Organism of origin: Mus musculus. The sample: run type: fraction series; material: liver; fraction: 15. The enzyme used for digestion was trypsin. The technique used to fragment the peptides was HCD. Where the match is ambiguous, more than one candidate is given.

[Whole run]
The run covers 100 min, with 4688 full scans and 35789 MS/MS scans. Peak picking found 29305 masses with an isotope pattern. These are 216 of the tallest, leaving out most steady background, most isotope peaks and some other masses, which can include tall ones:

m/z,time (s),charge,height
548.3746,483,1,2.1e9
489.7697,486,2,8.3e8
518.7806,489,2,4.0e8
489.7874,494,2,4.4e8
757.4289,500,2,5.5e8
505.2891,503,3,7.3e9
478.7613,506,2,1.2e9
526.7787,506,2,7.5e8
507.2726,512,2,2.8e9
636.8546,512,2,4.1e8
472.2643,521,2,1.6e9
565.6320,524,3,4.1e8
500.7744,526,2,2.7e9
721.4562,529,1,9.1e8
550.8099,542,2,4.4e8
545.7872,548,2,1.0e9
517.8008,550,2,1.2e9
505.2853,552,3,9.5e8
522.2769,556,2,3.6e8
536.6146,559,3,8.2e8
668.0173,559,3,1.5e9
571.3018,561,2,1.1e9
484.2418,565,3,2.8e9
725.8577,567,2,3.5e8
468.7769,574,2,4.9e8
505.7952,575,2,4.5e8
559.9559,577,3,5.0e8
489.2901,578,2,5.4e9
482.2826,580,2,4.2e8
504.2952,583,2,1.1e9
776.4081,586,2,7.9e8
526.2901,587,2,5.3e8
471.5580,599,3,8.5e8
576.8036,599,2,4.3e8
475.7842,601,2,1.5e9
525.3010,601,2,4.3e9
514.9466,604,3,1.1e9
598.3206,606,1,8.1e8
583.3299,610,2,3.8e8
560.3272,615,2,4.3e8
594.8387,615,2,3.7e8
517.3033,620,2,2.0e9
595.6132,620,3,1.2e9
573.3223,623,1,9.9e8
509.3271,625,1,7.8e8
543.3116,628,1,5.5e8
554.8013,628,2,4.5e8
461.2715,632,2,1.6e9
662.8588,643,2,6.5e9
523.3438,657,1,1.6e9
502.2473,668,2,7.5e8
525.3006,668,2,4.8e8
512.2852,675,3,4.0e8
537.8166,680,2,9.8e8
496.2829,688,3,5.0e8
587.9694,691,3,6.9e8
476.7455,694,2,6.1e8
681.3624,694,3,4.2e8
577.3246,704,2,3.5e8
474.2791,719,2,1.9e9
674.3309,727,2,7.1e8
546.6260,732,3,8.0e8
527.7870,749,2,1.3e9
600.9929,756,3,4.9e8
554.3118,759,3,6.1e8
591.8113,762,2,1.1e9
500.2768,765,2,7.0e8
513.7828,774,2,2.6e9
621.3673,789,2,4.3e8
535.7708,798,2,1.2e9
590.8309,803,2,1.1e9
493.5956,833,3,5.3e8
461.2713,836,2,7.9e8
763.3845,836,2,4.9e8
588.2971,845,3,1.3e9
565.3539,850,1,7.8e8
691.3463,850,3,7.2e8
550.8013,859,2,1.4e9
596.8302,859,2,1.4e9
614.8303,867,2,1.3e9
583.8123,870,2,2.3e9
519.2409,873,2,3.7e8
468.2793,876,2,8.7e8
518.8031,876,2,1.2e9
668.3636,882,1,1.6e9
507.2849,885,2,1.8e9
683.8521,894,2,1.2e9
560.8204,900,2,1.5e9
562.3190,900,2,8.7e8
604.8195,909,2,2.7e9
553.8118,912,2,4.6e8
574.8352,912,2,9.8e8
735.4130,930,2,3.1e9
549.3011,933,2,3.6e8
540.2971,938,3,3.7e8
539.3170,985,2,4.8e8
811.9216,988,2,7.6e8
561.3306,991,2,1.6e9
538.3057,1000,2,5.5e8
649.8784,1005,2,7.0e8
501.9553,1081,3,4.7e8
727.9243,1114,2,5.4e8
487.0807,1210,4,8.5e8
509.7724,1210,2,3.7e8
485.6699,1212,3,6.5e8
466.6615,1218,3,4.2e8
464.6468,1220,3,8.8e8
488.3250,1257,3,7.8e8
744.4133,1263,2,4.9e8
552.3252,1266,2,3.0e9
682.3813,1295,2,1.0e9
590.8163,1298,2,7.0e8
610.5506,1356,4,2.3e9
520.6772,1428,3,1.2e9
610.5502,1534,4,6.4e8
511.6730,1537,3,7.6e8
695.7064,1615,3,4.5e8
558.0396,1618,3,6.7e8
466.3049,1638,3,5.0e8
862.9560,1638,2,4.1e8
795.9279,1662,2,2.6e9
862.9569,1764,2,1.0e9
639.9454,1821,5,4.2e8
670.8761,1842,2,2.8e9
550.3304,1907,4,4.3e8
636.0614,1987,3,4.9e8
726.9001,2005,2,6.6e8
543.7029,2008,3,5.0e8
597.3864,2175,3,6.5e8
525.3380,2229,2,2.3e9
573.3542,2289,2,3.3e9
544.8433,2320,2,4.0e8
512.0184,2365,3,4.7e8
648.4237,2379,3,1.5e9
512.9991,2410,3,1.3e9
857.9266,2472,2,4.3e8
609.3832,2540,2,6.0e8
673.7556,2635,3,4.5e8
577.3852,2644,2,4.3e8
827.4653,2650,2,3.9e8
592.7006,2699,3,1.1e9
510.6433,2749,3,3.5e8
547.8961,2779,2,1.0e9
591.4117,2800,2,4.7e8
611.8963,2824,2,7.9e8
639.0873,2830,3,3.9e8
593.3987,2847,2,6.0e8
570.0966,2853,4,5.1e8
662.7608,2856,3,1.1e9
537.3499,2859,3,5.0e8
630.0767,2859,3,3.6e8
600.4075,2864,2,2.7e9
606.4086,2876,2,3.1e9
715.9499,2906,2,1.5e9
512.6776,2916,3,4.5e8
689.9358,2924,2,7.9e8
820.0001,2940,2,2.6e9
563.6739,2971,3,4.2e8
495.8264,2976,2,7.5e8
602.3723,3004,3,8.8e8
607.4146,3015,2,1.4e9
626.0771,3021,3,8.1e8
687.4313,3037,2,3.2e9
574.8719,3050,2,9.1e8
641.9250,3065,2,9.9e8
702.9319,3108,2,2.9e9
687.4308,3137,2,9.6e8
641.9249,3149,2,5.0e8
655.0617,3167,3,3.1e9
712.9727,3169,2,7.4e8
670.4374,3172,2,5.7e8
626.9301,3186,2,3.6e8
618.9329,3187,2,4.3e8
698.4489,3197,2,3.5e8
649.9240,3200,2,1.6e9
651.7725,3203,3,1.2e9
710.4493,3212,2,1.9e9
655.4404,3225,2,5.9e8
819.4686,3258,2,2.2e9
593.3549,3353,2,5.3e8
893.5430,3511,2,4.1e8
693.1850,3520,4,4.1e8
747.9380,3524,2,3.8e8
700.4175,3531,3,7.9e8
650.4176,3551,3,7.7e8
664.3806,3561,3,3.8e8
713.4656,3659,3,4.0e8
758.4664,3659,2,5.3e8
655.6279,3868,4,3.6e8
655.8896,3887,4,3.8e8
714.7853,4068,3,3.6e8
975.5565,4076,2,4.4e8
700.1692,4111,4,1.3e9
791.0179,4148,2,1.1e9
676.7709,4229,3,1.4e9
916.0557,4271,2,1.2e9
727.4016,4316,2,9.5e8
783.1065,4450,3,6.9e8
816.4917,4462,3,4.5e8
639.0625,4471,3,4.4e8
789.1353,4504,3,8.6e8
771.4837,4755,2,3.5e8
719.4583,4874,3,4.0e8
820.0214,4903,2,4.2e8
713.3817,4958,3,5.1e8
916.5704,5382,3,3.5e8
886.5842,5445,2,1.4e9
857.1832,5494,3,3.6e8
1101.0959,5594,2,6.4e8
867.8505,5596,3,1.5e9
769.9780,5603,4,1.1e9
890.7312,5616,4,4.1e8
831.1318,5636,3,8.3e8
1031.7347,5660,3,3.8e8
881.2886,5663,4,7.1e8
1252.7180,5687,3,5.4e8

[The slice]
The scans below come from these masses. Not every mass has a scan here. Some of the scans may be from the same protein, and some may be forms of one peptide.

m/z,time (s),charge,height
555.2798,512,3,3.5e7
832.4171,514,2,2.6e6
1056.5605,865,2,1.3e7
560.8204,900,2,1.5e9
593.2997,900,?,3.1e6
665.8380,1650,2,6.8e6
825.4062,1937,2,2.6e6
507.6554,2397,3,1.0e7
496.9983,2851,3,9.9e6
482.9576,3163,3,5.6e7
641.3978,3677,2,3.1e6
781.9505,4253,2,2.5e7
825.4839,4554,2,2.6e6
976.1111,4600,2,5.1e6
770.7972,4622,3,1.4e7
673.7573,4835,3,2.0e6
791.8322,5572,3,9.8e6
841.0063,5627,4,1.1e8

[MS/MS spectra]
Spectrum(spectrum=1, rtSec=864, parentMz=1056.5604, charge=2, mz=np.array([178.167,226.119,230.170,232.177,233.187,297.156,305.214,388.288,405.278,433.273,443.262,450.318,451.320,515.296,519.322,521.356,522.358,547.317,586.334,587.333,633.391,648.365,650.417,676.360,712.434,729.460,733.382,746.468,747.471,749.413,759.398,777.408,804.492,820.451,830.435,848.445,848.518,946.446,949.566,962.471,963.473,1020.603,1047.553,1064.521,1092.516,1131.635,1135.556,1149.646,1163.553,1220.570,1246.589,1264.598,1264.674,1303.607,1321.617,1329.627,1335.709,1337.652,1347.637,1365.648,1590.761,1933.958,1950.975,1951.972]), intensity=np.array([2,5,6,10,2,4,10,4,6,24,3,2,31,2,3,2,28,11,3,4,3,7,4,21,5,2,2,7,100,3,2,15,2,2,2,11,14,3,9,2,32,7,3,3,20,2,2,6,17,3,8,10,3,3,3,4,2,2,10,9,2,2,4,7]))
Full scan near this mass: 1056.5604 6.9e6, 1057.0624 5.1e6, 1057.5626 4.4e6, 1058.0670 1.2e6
Matches:
* [+304.2071]-QNETADEATTPQAK[+304.2071]	firm, 99%
Protein: Nucleolar and coiled-body phosphoprotein 1 (Nolc1, E9Q5C9)
Peaks accounted for: 451.320 [y1], 522.358 [y2], 650.417 [y3], 747.471 [y4], 848.518 [y5], 949.566 [y6], 1020.603 [y7], 1149.646 [y8], 1264.674 [y9], 1335.709 [y10], 433.273 [b1], 547.317 [b2], 676.360 [b3], 777.408 [b4], 848.445 [b5], 963.473 [b6], 1092.516 [b7], 1163.553 [b8], 1264.598 [b9], 1365.648 [b10], 1590.761 [b12], 633.391 [y3-17], 729.460 [y4-18], 1131.635 [y8-18], 759.398 [b4-18], 830.435 [b5-18], 946.446 [b6-17], 1246.589 [b9-18], 1347.637 [b10-18], 405.278 [a1], 519.322 [a2], 648.365 [a3], 749.413 [a4], 820.451 [a5], 1064.521 [a7], 1135.556 [a8], 1337.652 [a10], 1047.553 [parent-18^2], 226.119 [int. PQ], 297.156 [int. PQA], 305.214 [whole tag]

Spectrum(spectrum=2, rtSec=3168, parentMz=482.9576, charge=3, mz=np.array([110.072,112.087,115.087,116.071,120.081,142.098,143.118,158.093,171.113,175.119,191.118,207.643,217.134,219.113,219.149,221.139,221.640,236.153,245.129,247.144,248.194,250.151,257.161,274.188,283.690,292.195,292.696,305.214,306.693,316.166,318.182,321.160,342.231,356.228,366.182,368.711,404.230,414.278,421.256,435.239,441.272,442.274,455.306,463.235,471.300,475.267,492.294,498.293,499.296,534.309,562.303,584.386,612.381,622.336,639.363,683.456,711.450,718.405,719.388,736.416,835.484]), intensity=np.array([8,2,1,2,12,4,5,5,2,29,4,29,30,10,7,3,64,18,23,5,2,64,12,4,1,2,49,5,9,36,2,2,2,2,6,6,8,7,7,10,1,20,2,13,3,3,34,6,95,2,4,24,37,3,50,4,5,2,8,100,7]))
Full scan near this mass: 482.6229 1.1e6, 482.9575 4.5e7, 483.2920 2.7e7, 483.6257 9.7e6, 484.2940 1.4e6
Matches:
* [+304.2071]-HGLVPFAFVR	firm, 99%
Protein: Serine/arginine-rich splicing factor 9 (Srsf9, Q9D0B0)
Peaks accounted for: 175.119 [y1], 274.188 [y2], 421.256 [y3], 492.294 [y4], 639.363 [y5], 736.416 [y6], 368.711 [y6^2], 835.484 [y7], 442.274 [b1], 221.640 [b1^2], 499.296 [b2], 250.151 [b2^2], 612.381 [b3], 306.693 [b3^2], 711.450 [b4], 356.228 [b4^2], 158.093 [y1-17], 257.161 [y2-17], 404.230 [y3-17], 475.267 [y4-17], 622.336 [y5-17], 719.388 [y6-17], 414.278 [a1], 471.300 [a2], 584.386 [a3], 683.456 [a4], 143.118 [int. GL-28], 171.113 [int. GL], 191.118 [int. FA-28], 217.134 [int. PF-28], 219.113 [int. FA], 219.149 [int. FV-28], 245.129 [int. PF], 247.144 [int. FV], 316.166 [int. PFA], 318.182 [int. AFV], 366.182 [int. FAF], 463.235 [int. PFAF], 562.303 [int. PFAFV], 110.072 [Imm-H], 112.087 [Imm-R-17], 120.081 [Imm-F], 305.214 [whole tag]

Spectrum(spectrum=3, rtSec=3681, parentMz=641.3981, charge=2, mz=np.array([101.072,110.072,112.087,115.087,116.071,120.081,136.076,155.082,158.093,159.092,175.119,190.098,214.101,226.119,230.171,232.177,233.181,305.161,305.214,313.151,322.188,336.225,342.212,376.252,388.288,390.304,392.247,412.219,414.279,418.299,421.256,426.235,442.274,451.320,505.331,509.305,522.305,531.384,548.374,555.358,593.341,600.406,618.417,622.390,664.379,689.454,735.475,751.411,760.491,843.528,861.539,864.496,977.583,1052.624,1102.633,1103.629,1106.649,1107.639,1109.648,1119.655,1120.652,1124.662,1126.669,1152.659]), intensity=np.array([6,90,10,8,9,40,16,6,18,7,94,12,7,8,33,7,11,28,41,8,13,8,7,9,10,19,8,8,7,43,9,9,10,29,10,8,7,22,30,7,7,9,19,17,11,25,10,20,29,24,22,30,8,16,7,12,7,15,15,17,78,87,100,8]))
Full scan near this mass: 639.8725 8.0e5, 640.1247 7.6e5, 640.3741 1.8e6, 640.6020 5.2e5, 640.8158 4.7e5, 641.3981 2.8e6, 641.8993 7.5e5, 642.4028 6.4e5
Matches:
* [+304.2071]-LLSAATVFR	firm, 99%
Protein: E3 ubiquitin-protein ligase RNF213 (Rnf213, E9Q555)
Peaks accounted for: 175.119 [y1], 322.188 [y2], 421.256 [y3], 522.305 [y4], 593.341 [y5], 664.379 [y6], 751.411 [y7], 864.496 [y8], 418.299 [b1], 531.384 [b2], 618.417 [b3], 689.454 [b4], 760.491 [b5], 861.539 [b6], 158.093 [y1-17], 305.161 [y2-17], 600.406 [b3-18], 843.528 [b6-18], 390.304 [a1], 112.087 [Imm-R-17], 120.081 [Imm-F], 305.214 [whole tag]

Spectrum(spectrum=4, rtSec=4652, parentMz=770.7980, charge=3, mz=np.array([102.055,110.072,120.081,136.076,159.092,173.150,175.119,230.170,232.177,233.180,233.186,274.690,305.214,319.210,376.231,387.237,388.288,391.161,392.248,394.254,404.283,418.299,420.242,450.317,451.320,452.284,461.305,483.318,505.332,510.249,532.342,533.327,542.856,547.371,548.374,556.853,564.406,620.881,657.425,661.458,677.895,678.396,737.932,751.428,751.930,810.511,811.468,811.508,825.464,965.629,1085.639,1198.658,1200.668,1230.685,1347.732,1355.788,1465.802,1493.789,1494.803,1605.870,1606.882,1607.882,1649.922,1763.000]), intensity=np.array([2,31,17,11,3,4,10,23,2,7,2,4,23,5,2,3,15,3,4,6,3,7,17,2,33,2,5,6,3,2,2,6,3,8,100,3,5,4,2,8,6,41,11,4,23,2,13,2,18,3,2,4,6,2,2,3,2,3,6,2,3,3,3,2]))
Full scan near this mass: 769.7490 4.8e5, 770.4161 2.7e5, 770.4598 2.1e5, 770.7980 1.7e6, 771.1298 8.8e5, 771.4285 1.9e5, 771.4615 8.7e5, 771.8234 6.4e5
Matches:
* [+304.2071]-DIK[+304.2071]FQDFFIPK[+304.2071]	firm, 99%
Protein: Cytochrome P450 2D26 (Cyp2d26, Q8CIM7)
Peaks accounted for: 451.320 [y1], 548.374 [y2], 274.690 [y2^2], 661.458 [y3], 420.242 [b1], 533.327 [b2], 965.629 [b3], 483.318 [b3^2], 556.853 [b4^2], 620.881 [b5^2], 1355.788 [b6], 678.396 [b6^2], 751.930 [b7^2], 1649.922 [b8], 825.464 [b8^2], 1763.000 [b9], 392.248 [a1], 505.332 [a2], 391.161 [int. FQD], 120.081 [Imm-F], 305.214 [whole tag]

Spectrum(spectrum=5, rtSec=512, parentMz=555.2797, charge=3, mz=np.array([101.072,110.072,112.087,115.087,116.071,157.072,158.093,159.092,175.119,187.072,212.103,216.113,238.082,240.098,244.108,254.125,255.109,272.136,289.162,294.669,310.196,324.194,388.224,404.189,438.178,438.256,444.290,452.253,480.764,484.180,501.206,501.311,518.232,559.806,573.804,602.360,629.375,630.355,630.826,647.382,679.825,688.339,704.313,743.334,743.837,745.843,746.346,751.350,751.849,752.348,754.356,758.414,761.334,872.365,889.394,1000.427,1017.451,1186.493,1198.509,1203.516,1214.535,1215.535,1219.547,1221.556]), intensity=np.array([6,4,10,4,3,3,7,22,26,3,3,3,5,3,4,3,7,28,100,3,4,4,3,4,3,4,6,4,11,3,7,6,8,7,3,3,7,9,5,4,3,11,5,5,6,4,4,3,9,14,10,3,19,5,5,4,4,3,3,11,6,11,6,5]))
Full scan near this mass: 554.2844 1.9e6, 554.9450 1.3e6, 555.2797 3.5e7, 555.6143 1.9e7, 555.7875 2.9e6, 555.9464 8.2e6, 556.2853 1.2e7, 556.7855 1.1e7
Matches:
* [+304.2071]-RGEQQGWNDNR	firm, 99%
Protein: Intracellular hyaluronan-binding protein 4 (Habp4, Q9JKS5)
Peaks accounted for: 175.119 [y1], 289.162 [y2], 404.189 [y3], 518.232 [y4], 704.313 [y5], 761.334 [y6], 889.394 [y7], 1017.451 [y8], 1203.516 [y10], 647.382 [b3], 324.194 [b3^2], 388.224 [b4^2], 452.253 [b5^2], 480.764 [b6^2], 573.804 [b7^2], 630.826 [b8^2], 688.339 [b9^2], 158.093 [y1-17], 272.136 [y2-17], 501.206 [y4-17], 872.365 [y7-17], 1000.427 [y8-17], 1186.493 [y10-17], 501.311 [b2-17], 629.375 [b3-18], 630.355 [b3-17], 758.414 [b4-17], 679.825 [b9-17^2], 187.072 [int. GE], 216.113 [int. GW-28], 244.108 [int. GW], 101.072 [Imm-Q], 112.087 [Imm-R-17], 159.092 [Imm-W]

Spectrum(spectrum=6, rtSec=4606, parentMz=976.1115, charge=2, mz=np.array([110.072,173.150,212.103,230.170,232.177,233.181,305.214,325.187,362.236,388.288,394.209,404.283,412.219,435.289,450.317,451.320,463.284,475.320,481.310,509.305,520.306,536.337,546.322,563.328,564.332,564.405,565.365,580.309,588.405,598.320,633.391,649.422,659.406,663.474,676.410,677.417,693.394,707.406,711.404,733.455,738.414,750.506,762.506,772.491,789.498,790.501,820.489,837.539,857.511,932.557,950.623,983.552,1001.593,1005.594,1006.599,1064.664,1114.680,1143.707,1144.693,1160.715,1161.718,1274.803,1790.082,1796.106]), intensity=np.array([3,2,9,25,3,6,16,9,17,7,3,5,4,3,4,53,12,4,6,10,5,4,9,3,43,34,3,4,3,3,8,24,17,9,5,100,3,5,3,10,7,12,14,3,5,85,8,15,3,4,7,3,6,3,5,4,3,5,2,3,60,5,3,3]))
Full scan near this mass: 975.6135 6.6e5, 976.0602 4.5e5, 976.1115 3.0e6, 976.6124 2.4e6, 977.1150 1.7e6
Matches:
* [+304.2071]-GTTLIPNLSSVLK[+304.2071]	firm, 99%
Protein: Cytochrome P450 2D26 (Cyp2d26, Q8CIM7)
Peaks accounted for: 451.320 [y1], 564.405 [y2], 663.474 [y3], 750.506 [y4], 837.539 [y5], 950.623 [y6], 1064.664 [y7], 1161.718 [y8], 1274.803 [y9], 362.236 [b1], 463.284 [b2], 564.332 [b3], 677.417 [b4], 790.501 [b5], 1001.593 [b7], 1114.680 [b8], 1143.707 [y8-18], 1144.693 [y8-17], 546.322 [b3-18], 659.406 [b4-18], 772.491 [b5-18], 435.289 [a2], 536.337 [a3], 649.422 [a4], 762.506 [a5], 212.103 [int. PN], 325.187 [int. IPN], 412.219 [int. PNLS], 598.320 [int. PNLSSV], 305.214 [whole tag]

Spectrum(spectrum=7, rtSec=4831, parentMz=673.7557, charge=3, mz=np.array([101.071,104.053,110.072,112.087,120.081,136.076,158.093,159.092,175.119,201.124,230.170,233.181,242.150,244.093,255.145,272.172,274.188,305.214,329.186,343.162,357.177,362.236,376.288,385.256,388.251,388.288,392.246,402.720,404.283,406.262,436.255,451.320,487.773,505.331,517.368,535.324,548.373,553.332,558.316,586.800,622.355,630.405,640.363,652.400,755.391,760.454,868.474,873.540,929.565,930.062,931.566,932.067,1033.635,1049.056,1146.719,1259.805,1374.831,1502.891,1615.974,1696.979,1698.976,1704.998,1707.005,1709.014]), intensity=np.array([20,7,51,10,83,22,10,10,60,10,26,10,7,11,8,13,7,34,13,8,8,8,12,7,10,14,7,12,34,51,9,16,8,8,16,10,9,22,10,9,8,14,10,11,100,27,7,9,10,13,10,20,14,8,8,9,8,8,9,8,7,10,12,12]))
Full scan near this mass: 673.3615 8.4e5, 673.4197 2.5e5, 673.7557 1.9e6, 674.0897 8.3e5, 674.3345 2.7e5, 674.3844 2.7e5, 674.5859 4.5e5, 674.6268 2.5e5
Matches:
* [+304.2071]-VLQDLLSEK[+304.2071]LPR	firm, 99%
Protein: TBC1 domain family member 2A (Tbc1d2, B1AVH7)
Peaks accounted for: 175.119 [y1], 272.172 [y2], 385.256 [y3], 1033.635 [y6], 1146.719 [y7], 1259.805 [y8], 630.405 [y8^2], 1374.831 [y9], 1502.891 [y10], 1615.974 [y11], 404.283 [b1], 517.368 [b2], 760.454 [b4], 873.540 [b5], 158.093 [y1-17], 255.145 [y2-17], 376.288 [a1], 357.177 [int. LQD], 101.071 [Imm-Q], 112.087 [Imm-R-17], 305.214 [whole tag]

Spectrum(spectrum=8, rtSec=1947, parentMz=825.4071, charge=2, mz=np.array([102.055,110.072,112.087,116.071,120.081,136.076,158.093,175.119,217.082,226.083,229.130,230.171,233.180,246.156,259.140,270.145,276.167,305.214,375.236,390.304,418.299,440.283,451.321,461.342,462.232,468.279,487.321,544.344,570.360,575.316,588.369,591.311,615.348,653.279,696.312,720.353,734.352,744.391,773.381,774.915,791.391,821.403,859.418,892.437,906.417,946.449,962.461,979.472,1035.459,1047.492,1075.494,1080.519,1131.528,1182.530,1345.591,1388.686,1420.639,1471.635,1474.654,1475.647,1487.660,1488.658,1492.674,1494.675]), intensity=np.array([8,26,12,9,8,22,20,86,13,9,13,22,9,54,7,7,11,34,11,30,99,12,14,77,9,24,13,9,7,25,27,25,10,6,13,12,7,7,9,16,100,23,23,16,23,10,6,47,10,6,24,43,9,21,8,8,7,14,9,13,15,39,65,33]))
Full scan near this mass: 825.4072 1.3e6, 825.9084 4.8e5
Matches:
* [+304.2071]-YFEDSEISEAR	firm, 99%
Protein: Sterile alpha motif domain-containing protein 9-like (Samd9l, Q69Z37)
Peaks accounted for: 175.119 [y1], 246.156 [y2], 462.232 [y4], 575.316 [y5], 791.391 [y7], 906.417 [y8], 1035.459 [y9], 1182.530 [y10], 468.279 [b1], 615.348 [b2], 744.391 [b3], 859.418 [b4], 946.449 [b5], 1075.494 [b6], 158.093 [y1-17], 229.130 [y2-17], 773.381 [y7-18], 440.283 [a1], 1047.492 [a6], 102.055 [Imm-E], 112.087 [Imm-R-17], 120.081 [Imm-F], 136.076 [Imm-Y], 305.214 [whole tag]

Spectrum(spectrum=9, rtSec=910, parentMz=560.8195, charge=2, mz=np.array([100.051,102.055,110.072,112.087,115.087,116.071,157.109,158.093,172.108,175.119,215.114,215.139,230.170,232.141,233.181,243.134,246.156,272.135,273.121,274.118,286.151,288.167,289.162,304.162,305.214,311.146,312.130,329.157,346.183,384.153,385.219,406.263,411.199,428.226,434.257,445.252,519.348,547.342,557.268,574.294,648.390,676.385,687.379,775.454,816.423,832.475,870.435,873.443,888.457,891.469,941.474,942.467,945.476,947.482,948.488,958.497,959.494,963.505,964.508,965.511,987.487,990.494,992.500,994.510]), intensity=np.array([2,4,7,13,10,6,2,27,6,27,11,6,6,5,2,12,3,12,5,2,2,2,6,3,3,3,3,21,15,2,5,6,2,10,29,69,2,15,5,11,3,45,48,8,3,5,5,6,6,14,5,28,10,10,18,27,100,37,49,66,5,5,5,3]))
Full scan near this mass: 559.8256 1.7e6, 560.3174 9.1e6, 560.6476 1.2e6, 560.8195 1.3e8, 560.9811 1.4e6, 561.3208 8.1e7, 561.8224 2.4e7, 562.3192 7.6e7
Matches:
* [+304.2071]-EIEVGGGR	firm, 99%
Protein: Small ribosomal subunit protein eS7 (Rps7, P62082)
Peaks accounted for: 175.119 [y1], 232.141 [y2], 289.162 [y3], 346.183 [y4], 445.252 [y5], 574.294 [y6], 687.379 [y7], 434.257 [b1], 547.342 [b2], 676.385 [b3], 775.454 [b4], 832.475 [b5], 157.109 [y1-18], 158.093 [y1-17], 215.114 [y2-17], 272.135 [y3-17], 329.157 [y4-17], 428.226 [y5-17], 557.268 [y6-17], 406.263 [a1], 519.348 [a2], 648.390 [a3], 215.139 [int. IE-28], 243.134 [int. IE], 102.055 [Imm-E], 112.087 [Imm-R-17], 305.214 [whole tag]

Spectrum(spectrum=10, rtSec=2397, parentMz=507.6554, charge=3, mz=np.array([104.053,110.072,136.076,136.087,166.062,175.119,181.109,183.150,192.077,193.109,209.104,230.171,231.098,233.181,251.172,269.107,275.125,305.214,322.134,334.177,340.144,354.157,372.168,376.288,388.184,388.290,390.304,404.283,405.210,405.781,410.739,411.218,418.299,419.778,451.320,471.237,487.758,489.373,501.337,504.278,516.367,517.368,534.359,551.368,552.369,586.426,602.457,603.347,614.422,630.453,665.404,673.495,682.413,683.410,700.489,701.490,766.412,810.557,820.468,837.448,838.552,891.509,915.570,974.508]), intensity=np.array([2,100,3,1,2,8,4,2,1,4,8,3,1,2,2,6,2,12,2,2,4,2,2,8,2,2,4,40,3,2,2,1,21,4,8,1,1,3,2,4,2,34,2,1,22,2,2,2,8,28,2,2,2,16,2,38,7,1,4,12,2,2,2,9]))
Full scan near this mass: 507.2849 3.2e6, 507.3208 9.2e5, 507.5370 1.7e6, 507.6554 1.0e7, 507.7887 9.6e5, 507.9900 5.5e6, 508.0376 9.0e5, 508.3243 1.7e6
Matches:
* [+304.2071]-LVIAHMTK[+304.2071]	firm, 99%
Protein: Cholinephosphotransferase 1 (Chpt1, Q8C025)
Peaks accounted for: 451.320 [y1], 552.369 [y2], 683.410 [y3], 820.468 [y4], 410.739 [y4^2], 891.509 [y5], 418.299 [b1], 517.368 [b2], 630.453 [b3], 701.490 [b4], 838.552 [b5], 419.778 [b5^2], 534.359 [y2-18], 665.404 [y3-18], 390.304 [a1], 489.373 [a2], 602.457 [a3], 673.495 [a4], 810.557 [a5], 181.109 [int. AH-28], 209.104 [int. AH], 269.107 [int. HM], 340.144 [int. AHM], 104.053 [Imm-M], 110.072 [Imm-H], 305.214 [whole tag]

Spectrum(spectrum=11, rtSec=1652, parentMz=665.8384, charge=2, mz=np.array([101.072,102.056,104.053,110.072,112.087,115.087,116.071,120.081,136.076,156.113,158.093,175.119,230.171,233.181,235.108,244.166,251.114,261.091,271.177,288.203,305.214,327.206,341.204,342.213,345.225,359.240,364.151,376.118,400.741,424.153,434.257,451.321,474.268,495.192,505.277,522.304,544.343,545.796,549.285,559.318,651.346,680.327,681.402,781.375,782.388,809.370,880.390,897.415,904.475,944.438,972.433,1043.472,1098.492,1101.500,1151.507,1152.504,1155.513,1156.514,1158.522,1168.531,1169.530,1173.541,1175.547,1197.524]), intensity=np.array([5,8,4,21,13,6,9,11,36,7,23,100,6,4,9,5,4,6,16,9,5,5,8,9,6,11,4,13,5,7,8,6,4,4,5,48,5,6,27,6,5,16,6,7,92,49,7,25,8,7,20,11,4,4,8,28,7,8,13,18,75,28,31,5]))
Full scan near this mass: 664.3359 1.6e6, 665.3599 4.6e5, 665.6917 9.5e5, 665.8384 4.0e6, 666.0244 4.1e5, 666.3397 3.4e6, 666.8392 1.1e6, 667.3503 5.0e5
Matches:
* [+304.2071]-EDMEYALR	firm, 99%
Protein: Serine/arginine-rich splicing factor 9 (Srsf9, Q9D0B0)
Peaks accounted for: 175.119 [y1], 288.203 [y2], 359.240 [y3], 522.304 [y4], 651.346 [y5], 782.388 [y6], 897.415 [y7], 434.257 [b1], 549.285 [b2], 680.327 [b3], 809.370 [b4], 972.433 [b5], 1043.472 [b6], 158.093 [y1-17], 271.177 [y2-17], 342.213 [y3-17], 505.277 [y4-17], 880.390 [y7-17], 781.375 [a4], 944.438 [a5], 235.108 [int. YA], 261.091 [int. ME], 364.151 [int. EYA], 376.118 [int. DME], 424.153 [int. MEY], 495.192 [int. MEYA], 102.056 [Imm-E], 104.053 [Imm-M], 112.087 [Imm-R-17], 136.076 [Imm-Y], 305.214 [whole tag]

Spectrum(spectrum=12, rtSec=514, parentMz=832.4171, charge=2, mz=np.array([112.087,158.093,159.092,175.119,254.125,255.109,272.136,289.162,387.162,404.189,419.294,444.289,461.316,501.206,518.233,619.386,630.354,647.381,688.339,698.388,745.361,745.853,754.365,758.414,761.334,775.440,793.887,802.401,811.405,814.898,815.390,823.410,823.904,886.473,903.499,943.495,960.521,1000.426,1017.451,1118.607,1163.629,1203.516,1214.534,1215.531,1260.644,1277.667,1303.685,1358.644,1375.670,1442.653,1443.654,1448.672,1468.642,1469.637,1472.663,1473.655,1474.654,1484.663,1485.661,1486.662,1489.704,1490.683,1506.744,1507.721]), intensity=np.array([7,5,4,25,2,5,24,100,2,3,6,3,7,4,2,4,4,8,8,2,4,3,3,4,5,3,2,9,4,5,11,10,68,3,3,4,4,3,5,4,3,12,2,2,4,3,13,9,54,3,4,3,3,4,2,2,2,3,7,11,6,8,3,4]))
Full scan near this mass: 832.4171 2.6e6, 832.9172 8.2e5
The same neutral mass as scan 5, at another charge and at about the same time. Recurring here: that scan's b9^2, y1, y2, y3, y4, y6, y8 and y10.
Matches:
* [+304.2071]-RGEQQGWNDNR	firm, 99%
Protein: Intracellular hyaluronan-binding protein 4 (Habp4, Q9JKS5)
Peaks accounted for: 175.119 [y1], 289.162 [y2], 404.189 [y3], 518.233 [y4], 761.334 [y6], 1017.451 [y8], 1203.516 [y10], 461.316 [b1], 647.381 [b3], 775.440 [b4], 903.499 [b5], 960.521 [b6], 1260.644 [b8], 1375.670 [b9], 688.339 [b9^2], 1489.704 [b10], 745.361 [b10^2], 158.093 [y1-17], 272.136 [y2-17], 387.162 [y3-17], 501.206 [y4-17], 1000.426 [y8-17], 630.354 [b3-17], 758.414 [b4-17], 886.473 [b5-17], 943.495 [b6-17], 1358.644 [b9-17], 619.386 [a3], 823.410 [parent-18^2], 823.904 [parent-17^2], 112.087 [Imm-R-17], 159.092 [Imm-W]

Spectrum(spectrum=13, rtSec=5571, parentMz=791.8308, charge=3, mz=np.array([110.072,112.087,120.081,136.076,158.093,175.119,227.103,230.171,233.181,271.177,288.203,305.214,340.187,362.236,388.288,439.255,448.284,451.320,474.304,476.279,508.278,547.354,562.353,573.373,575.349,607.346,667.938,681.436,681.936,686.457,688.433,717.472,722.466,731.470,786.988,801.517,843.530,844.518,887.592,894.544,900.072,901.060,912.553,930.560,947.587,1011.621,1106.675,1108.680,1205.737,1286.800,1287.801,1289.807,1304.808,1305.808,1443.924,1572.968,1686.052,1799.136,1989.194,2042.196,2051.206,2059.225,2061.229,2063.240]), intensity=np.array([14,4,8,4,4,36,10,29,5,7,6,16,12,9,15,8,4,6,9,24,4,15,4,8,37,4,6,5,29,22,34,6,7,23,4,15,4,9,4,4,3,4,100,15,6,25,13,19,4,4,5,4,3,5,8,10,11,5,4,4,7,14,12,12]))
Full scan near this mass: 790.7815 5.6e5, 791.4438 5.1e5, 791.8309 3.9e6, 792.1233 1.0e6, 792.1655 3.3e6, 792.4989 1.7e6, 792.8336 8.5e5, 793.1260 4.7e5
Matches:
* [+304.2071]-GNVLLEK[+304.2071]VPEIVSVLR	firm, 99%
Protein: Maestro heat-like repeat-containing protein family member 1 (Mroh1, E0CZ22)
Peaks accounted for: 175.119 [y1], 288.203 [y2], 474.304 [y4], 573.373 [y5], 686.457 [y6], 912.553 [y8], 1011.621 [y9], 1443.924 [y10], 722.466 [y10^2], 1572.968 [y11], 786.988 [y11^2], 1686.052 [y12], 843.530 [y12^2], 1799.136 [y13], 900.072 [y13^2], 362.236 [b1], 476.279 [b2], 575.349 [b3], 688.433 [b4], 801.517 [b5], 930.560 [b6], 681.936 [b7^2], 731.470 [b8^2], 844.518 [b10^2], 901.060 [b11^2], 158.093 [y1-17], 271.177 [y2-17], 894.544 [y8-18], 448.284 [a2], 547.354 [a3], 227.103 [int. PE], 340.187 [int. PEI], 439.255 [int. VPEI], 562.353 [int. EK[+304.2071]], 112.087 [Imm-R-17], 305.214 [whole tag]

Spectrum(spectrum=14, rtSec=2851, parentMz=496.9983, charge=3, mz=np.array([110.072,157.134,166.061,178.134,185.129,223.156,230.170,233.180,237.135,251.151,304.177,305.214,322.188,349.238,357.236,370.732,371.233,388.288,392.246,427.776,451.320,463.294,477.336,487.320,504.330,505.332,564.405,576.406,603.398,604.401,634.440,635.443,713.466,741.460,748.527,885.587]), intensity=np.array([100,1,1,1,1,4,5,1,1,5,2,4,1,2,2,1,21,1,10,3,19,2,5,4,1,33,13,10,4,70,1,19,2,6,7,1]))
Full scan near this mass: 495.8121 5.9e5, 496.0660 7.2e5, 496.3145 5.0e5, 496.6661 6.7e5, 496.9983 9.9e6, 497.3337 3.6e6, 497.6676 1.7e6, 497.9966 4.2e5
Matches:
* [+304.2071]-SLVHLALK[+304.2071]	firm, 99%
Protein: Maestro heat-like repeat-containing protein family member 1 (Mroh1, E0CZ22)
Peaks accounted for: 451.320 [y1], 564.405 [y2], 635.443 [y3], 748.527 [y4], 885.587 [y5], 392.246 [b1], 505.332 [b2], 604.401 [b3], 741.460 [b4], 371.233 [b4^2], 427.776 [b5^2], 463.294 [b6^2], 487.320 [b2-18], 477.336 [a2], 576.406 [a3], 713.466 [a4], 157.134 [int. LA-28], 185.129 [int. LA], 223.156 [int. HL-28], 237.135 [int. VH], 251.151 [int. HL], 322.188 [int. HLA], 110.072 [Imm-H], 305.214 [whole tag]

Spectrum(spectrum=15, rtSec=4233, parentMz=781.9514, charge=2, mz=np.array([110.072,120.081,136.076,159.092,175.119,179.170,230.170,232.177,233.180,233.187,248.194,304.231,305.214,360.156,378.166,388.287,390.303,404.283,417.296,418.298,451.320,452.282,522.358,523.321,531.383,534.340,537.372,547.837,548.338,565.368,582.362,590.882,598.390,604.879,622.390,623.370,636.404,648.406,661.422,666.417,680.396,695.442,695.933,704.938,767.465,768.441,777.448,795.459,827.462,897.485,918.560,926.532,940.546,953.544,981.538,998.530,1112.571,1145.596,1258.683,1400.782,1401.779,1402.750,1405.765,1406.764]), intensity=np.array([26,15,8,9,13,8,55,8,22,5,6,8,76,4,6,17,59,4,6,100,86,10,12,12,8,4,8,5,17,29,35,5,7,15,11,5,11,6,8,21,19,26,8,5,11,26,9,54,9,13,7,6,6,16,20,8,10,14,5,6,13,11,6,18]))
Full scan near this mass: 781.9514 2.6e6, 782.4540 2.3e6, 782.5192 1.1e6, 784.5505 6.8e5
Matches:
* [+304.2071]-IFTEWMK[+304.2071]	firm, 99%
Protein: Acetyl-coenzyme A synthetase, cytoplasmic (Acss2, Q9QXG4)
Peaks accounted for: 451.320 [y1], 582.362 [y2], 768.441 [y3], 897.485 [y4], 998.530 [y5], 1145.596 [y6], 418.298 [b1], 565.368 [b2], 666.417 [b3], 795.459 [b4], 981.538 [b5], 1112.571 [b6], 648.406 [b3-18], 777.448 [b4-18], 390.303 [a1], 537.372 [a2], 767.465 [a4], 953.544 [a5], 360.156 [int. FTE-18], 378.166 [int. FTE], 120.081 [Imm-F], 159.092 [Imm-W], 305.214 [whole tag]
Likely interfering peptide: [+304.2071]-LFDFVNAK[+304.2071], charge 2, m/z 781.47; its peaks: 522.358 [y2], 636.404 [y3], 680.396 [b3], 827.462 [b4], 926.532 [b5]

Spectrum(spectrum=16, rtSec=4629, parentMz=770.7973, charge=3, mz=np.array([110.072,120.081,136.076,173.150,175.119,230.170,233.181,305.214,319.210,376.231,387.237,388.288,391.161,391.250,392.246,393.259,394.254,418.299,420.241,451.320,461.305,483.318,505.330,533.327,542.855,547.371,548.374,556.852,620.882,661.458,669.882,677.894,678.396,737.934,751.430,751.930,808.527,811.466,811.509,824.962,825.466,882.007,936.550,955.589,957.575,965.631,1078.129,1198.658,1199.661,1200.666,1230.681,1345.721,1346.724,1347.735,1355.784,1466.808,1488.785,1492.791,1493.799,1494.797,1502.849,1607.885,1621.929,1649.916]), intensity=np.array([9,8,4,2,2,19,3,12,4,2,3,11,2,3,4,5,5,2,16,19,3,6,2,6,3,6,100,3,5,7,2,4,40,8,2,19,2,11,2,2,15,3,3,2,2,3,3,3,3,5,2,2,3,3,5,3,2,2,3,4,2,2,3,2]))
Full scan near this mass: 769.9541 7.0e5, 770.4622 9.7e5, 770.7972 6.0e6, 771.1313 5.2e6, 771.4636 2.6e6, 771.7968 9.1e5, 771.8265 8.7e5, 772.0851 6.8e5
Same precursor as scan 4 and at about the same time. Shared peaks include scan 4's b6, b6^2, b7^2, b8, b8^2, y1, y2 and y3.
Matches:
* [+304.2071]-DIK[+304.2071]FQDFFIPK[+304.2071]	firm, 99%
Protein: Cytochrome P450 2D26 (Cyp2d26, Q8CIM7)
Peaks accounted for: 451.320 [y1], 548.374 [y2], 661.458 [y3], 808.527 [y4], 955.589 [y5], 420.241 [b1], 533.327 [b2], 965.631 [b3], 483.318 [b3^2], 556.852 [b4^2], 620.882 [b5^2], 1355.784 [b6], 678.396 [b6^2], 1502.849 [b7], 751.930 [b7^2], 1649.916 [b8], 825.466 [b8^2], 882.007 [b9^2], 669.882 [b6-17^2], 392.246 [a1], 505.330 [a2], 1621.929 [a8], 391.161 [int. FQD], 120.081 [Imm-F], 305.214 [whole tag]

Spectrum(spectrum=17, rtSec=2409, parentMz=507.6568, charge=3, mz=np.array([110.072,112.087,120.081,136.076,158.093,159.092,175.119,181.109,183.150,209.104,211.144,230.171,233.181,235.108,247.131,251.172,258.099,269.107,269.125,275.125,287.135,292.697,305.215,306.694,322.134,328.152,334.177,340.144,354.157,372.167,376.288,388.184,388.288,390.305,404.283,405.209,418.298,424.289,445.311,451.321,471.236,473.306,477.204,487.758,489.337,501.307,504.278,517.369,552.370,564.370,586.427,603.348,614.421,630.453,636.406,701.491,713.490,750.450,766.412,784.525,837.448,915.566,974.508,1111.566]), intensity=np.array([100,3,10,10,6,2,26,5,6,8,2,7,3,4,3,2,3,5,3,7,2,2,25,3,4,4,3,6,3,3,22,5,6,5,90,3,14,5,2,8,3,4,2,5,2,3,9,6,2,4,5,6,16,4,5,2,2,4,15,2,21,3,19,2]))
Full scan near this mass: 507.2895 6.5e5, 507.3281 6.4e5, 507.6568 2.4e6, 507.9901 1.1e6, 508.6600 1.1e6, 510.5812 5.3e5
The same precursor as scan 10 and at about the same time. The peaks in common include scan 10's b1, b2, b3, b4, y1 and y2.
Matches:
* [+304.2071]-LVIAHMTK[+304.2071]	firm, 98%
Protein: Cholinephosphotransferase 1 (Chpt1, Q8C025)
Peaks accounted for: 451.321 [y1], 552.370 [y2], 418.298 [b1], 517.369 [b2], 630.453 [b3], 701.491 [b4], 390.305 [a1], 340.144 [int. AHM], 110.072 [Imm-H], 305.215 [whole tag]

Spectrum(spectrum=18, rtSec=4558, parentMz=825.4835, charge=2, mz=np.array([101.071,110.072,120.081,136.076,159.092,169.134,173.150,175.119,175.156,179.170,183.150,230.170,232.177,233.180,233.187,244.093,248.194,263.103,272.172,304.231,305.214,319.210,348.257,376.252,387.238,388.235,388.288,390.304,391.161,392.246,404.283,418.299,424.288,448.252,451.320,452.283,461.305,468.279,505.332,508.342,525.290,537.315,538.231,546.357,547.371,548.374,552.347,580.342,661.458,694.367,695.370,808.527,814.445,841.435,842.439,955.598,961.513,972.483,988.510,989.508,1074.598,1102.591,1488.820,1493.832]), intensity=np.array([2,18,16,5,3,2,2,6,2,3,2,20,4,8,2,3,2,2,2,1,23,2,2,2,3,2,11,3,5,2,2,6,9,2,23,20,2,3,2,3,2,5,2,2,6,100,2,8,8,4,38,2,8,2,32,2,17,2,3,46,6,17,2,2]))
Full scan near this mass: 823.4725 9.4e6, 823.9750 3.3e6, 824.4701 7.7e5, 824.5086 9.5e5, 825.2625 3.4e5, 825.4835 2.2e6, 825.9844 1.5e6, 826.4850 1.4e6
Relative to scan 16, the neutral mass is about 660.42 Da lighter. Recurring here: scan 16's y1, y2, y3, y4 and y5. Moved by the same mass: scan 16's b6 to 695.370 (b3 here), b7 to 842.439 (b4 here), b8 to 989.508 (b5 here).
Matches:
* [+304.2071]-FQDFFIPK[+304.2071]	firm, 99%
Protein: Cytochrome P450 2D26 (Cyp2d26, Q8CIM7)
Peaks accounted for: 451.320 [y1], 548.374 [y2], 661.458 [y3], 808.527 [y4], 955.598 [y5], 452.283 [b1], 580.342 [b2], 695.370 [b3], 842.439 [b4], 989.508 [b5], 1102.591 [b6], 972.483 [b5-17], 424.288 [a1], 552.347 [a2], 814.445 [a4], 961.513 [a5], 1074.598 [a6], 244.093 [int. QD], 263.103 [int. DF], 391.161 [int. QDF], 538.231 [int. QDFF], 101.071 [Imm-Q], 120.081 [Imm-F], 305.214 [whole tag]

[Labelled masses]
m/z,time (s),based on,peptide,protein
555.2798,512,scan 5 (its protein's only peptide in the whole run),[+304.2071]-RGEQQGWNDNR,Habp4 (rests on one peptide)
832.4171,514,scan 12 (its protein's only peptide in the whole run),[+304.2071]-RGEQQGWNDNR,Habp4 (rests on one peptide)
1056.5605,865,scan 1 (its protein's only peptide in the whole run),[+304.2071]-QNETADEATTPQAK[+304.2071],Nolc1 (rests on one peptide)
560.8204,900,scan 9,[+304.2071]-EIEVGGGR,Rps7
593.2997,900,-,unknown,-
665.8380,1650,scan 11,[+304.2071]-EDMEYALR,Srsf9
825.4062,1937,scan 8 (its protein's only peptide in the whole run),[+304.2071]-YFEDSEISEAR,Samd9l (rests on one peptide)
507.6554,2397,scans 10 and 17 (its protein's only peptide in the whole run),[+304.2071]-LVIAHMTK[+304.2071],Chpt1 (rests on one peptide)
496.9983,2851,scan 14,[+304.2071]-SLVHLALK[+304.2071],Mroh1
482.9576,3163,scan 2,[+304.2071]-HGLVPFAFVR,Srsf9
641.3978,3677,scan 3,[+304.2071]-LLSAATVFR,Rnf213
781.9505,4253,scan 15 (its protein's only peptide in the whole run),[+304.2071]-IFTEWMK[+304.2071],Acss2 (rests on one peptide)
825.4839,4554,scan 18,[+304.2071]-FQDFFIPK[+304.2071],Cyp2d26
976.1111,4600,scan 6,[+304.2071]-GTTLIPNLSSVLK[+304.2071],Cyp2d26
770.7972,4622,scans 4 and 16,[+304.2071]-DIK[+304.2071]FQDFFIPK[+304.2071],Cyp2d26
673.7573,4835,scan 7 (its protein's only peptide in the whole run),[+304.2071]-VLQDLLSEK[+304.2071]LPR,Tbc1d2 (rests on one peptide)
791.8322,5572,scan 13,[+304.2071]-GNVLLEK[+304.2071]VPEIVSVLR,Mroh1
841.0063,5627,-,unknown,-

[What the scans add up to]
- Scans 2 and 11: 2 peptides of Serine/arginine-rich splicing factor 9 (Srsf9, Q9D0B0). These scans cover residues 50-59 and 157-164 of its 222 residues.
- Scans 4, 6, 16 and 18: 3 peptides of Cytochrome P450 2D26 (Cyp2d26, Q8CIM7). These scans cover residues 384-407 of its 500 residues.
- Scans 13 and 14: 2 peptides of Maestro heat-like repeat-containing protein family member 1 (Mroh1, E0CZ22). These scans cover residues 506-513 and 1084-1099 of its 1640 residues.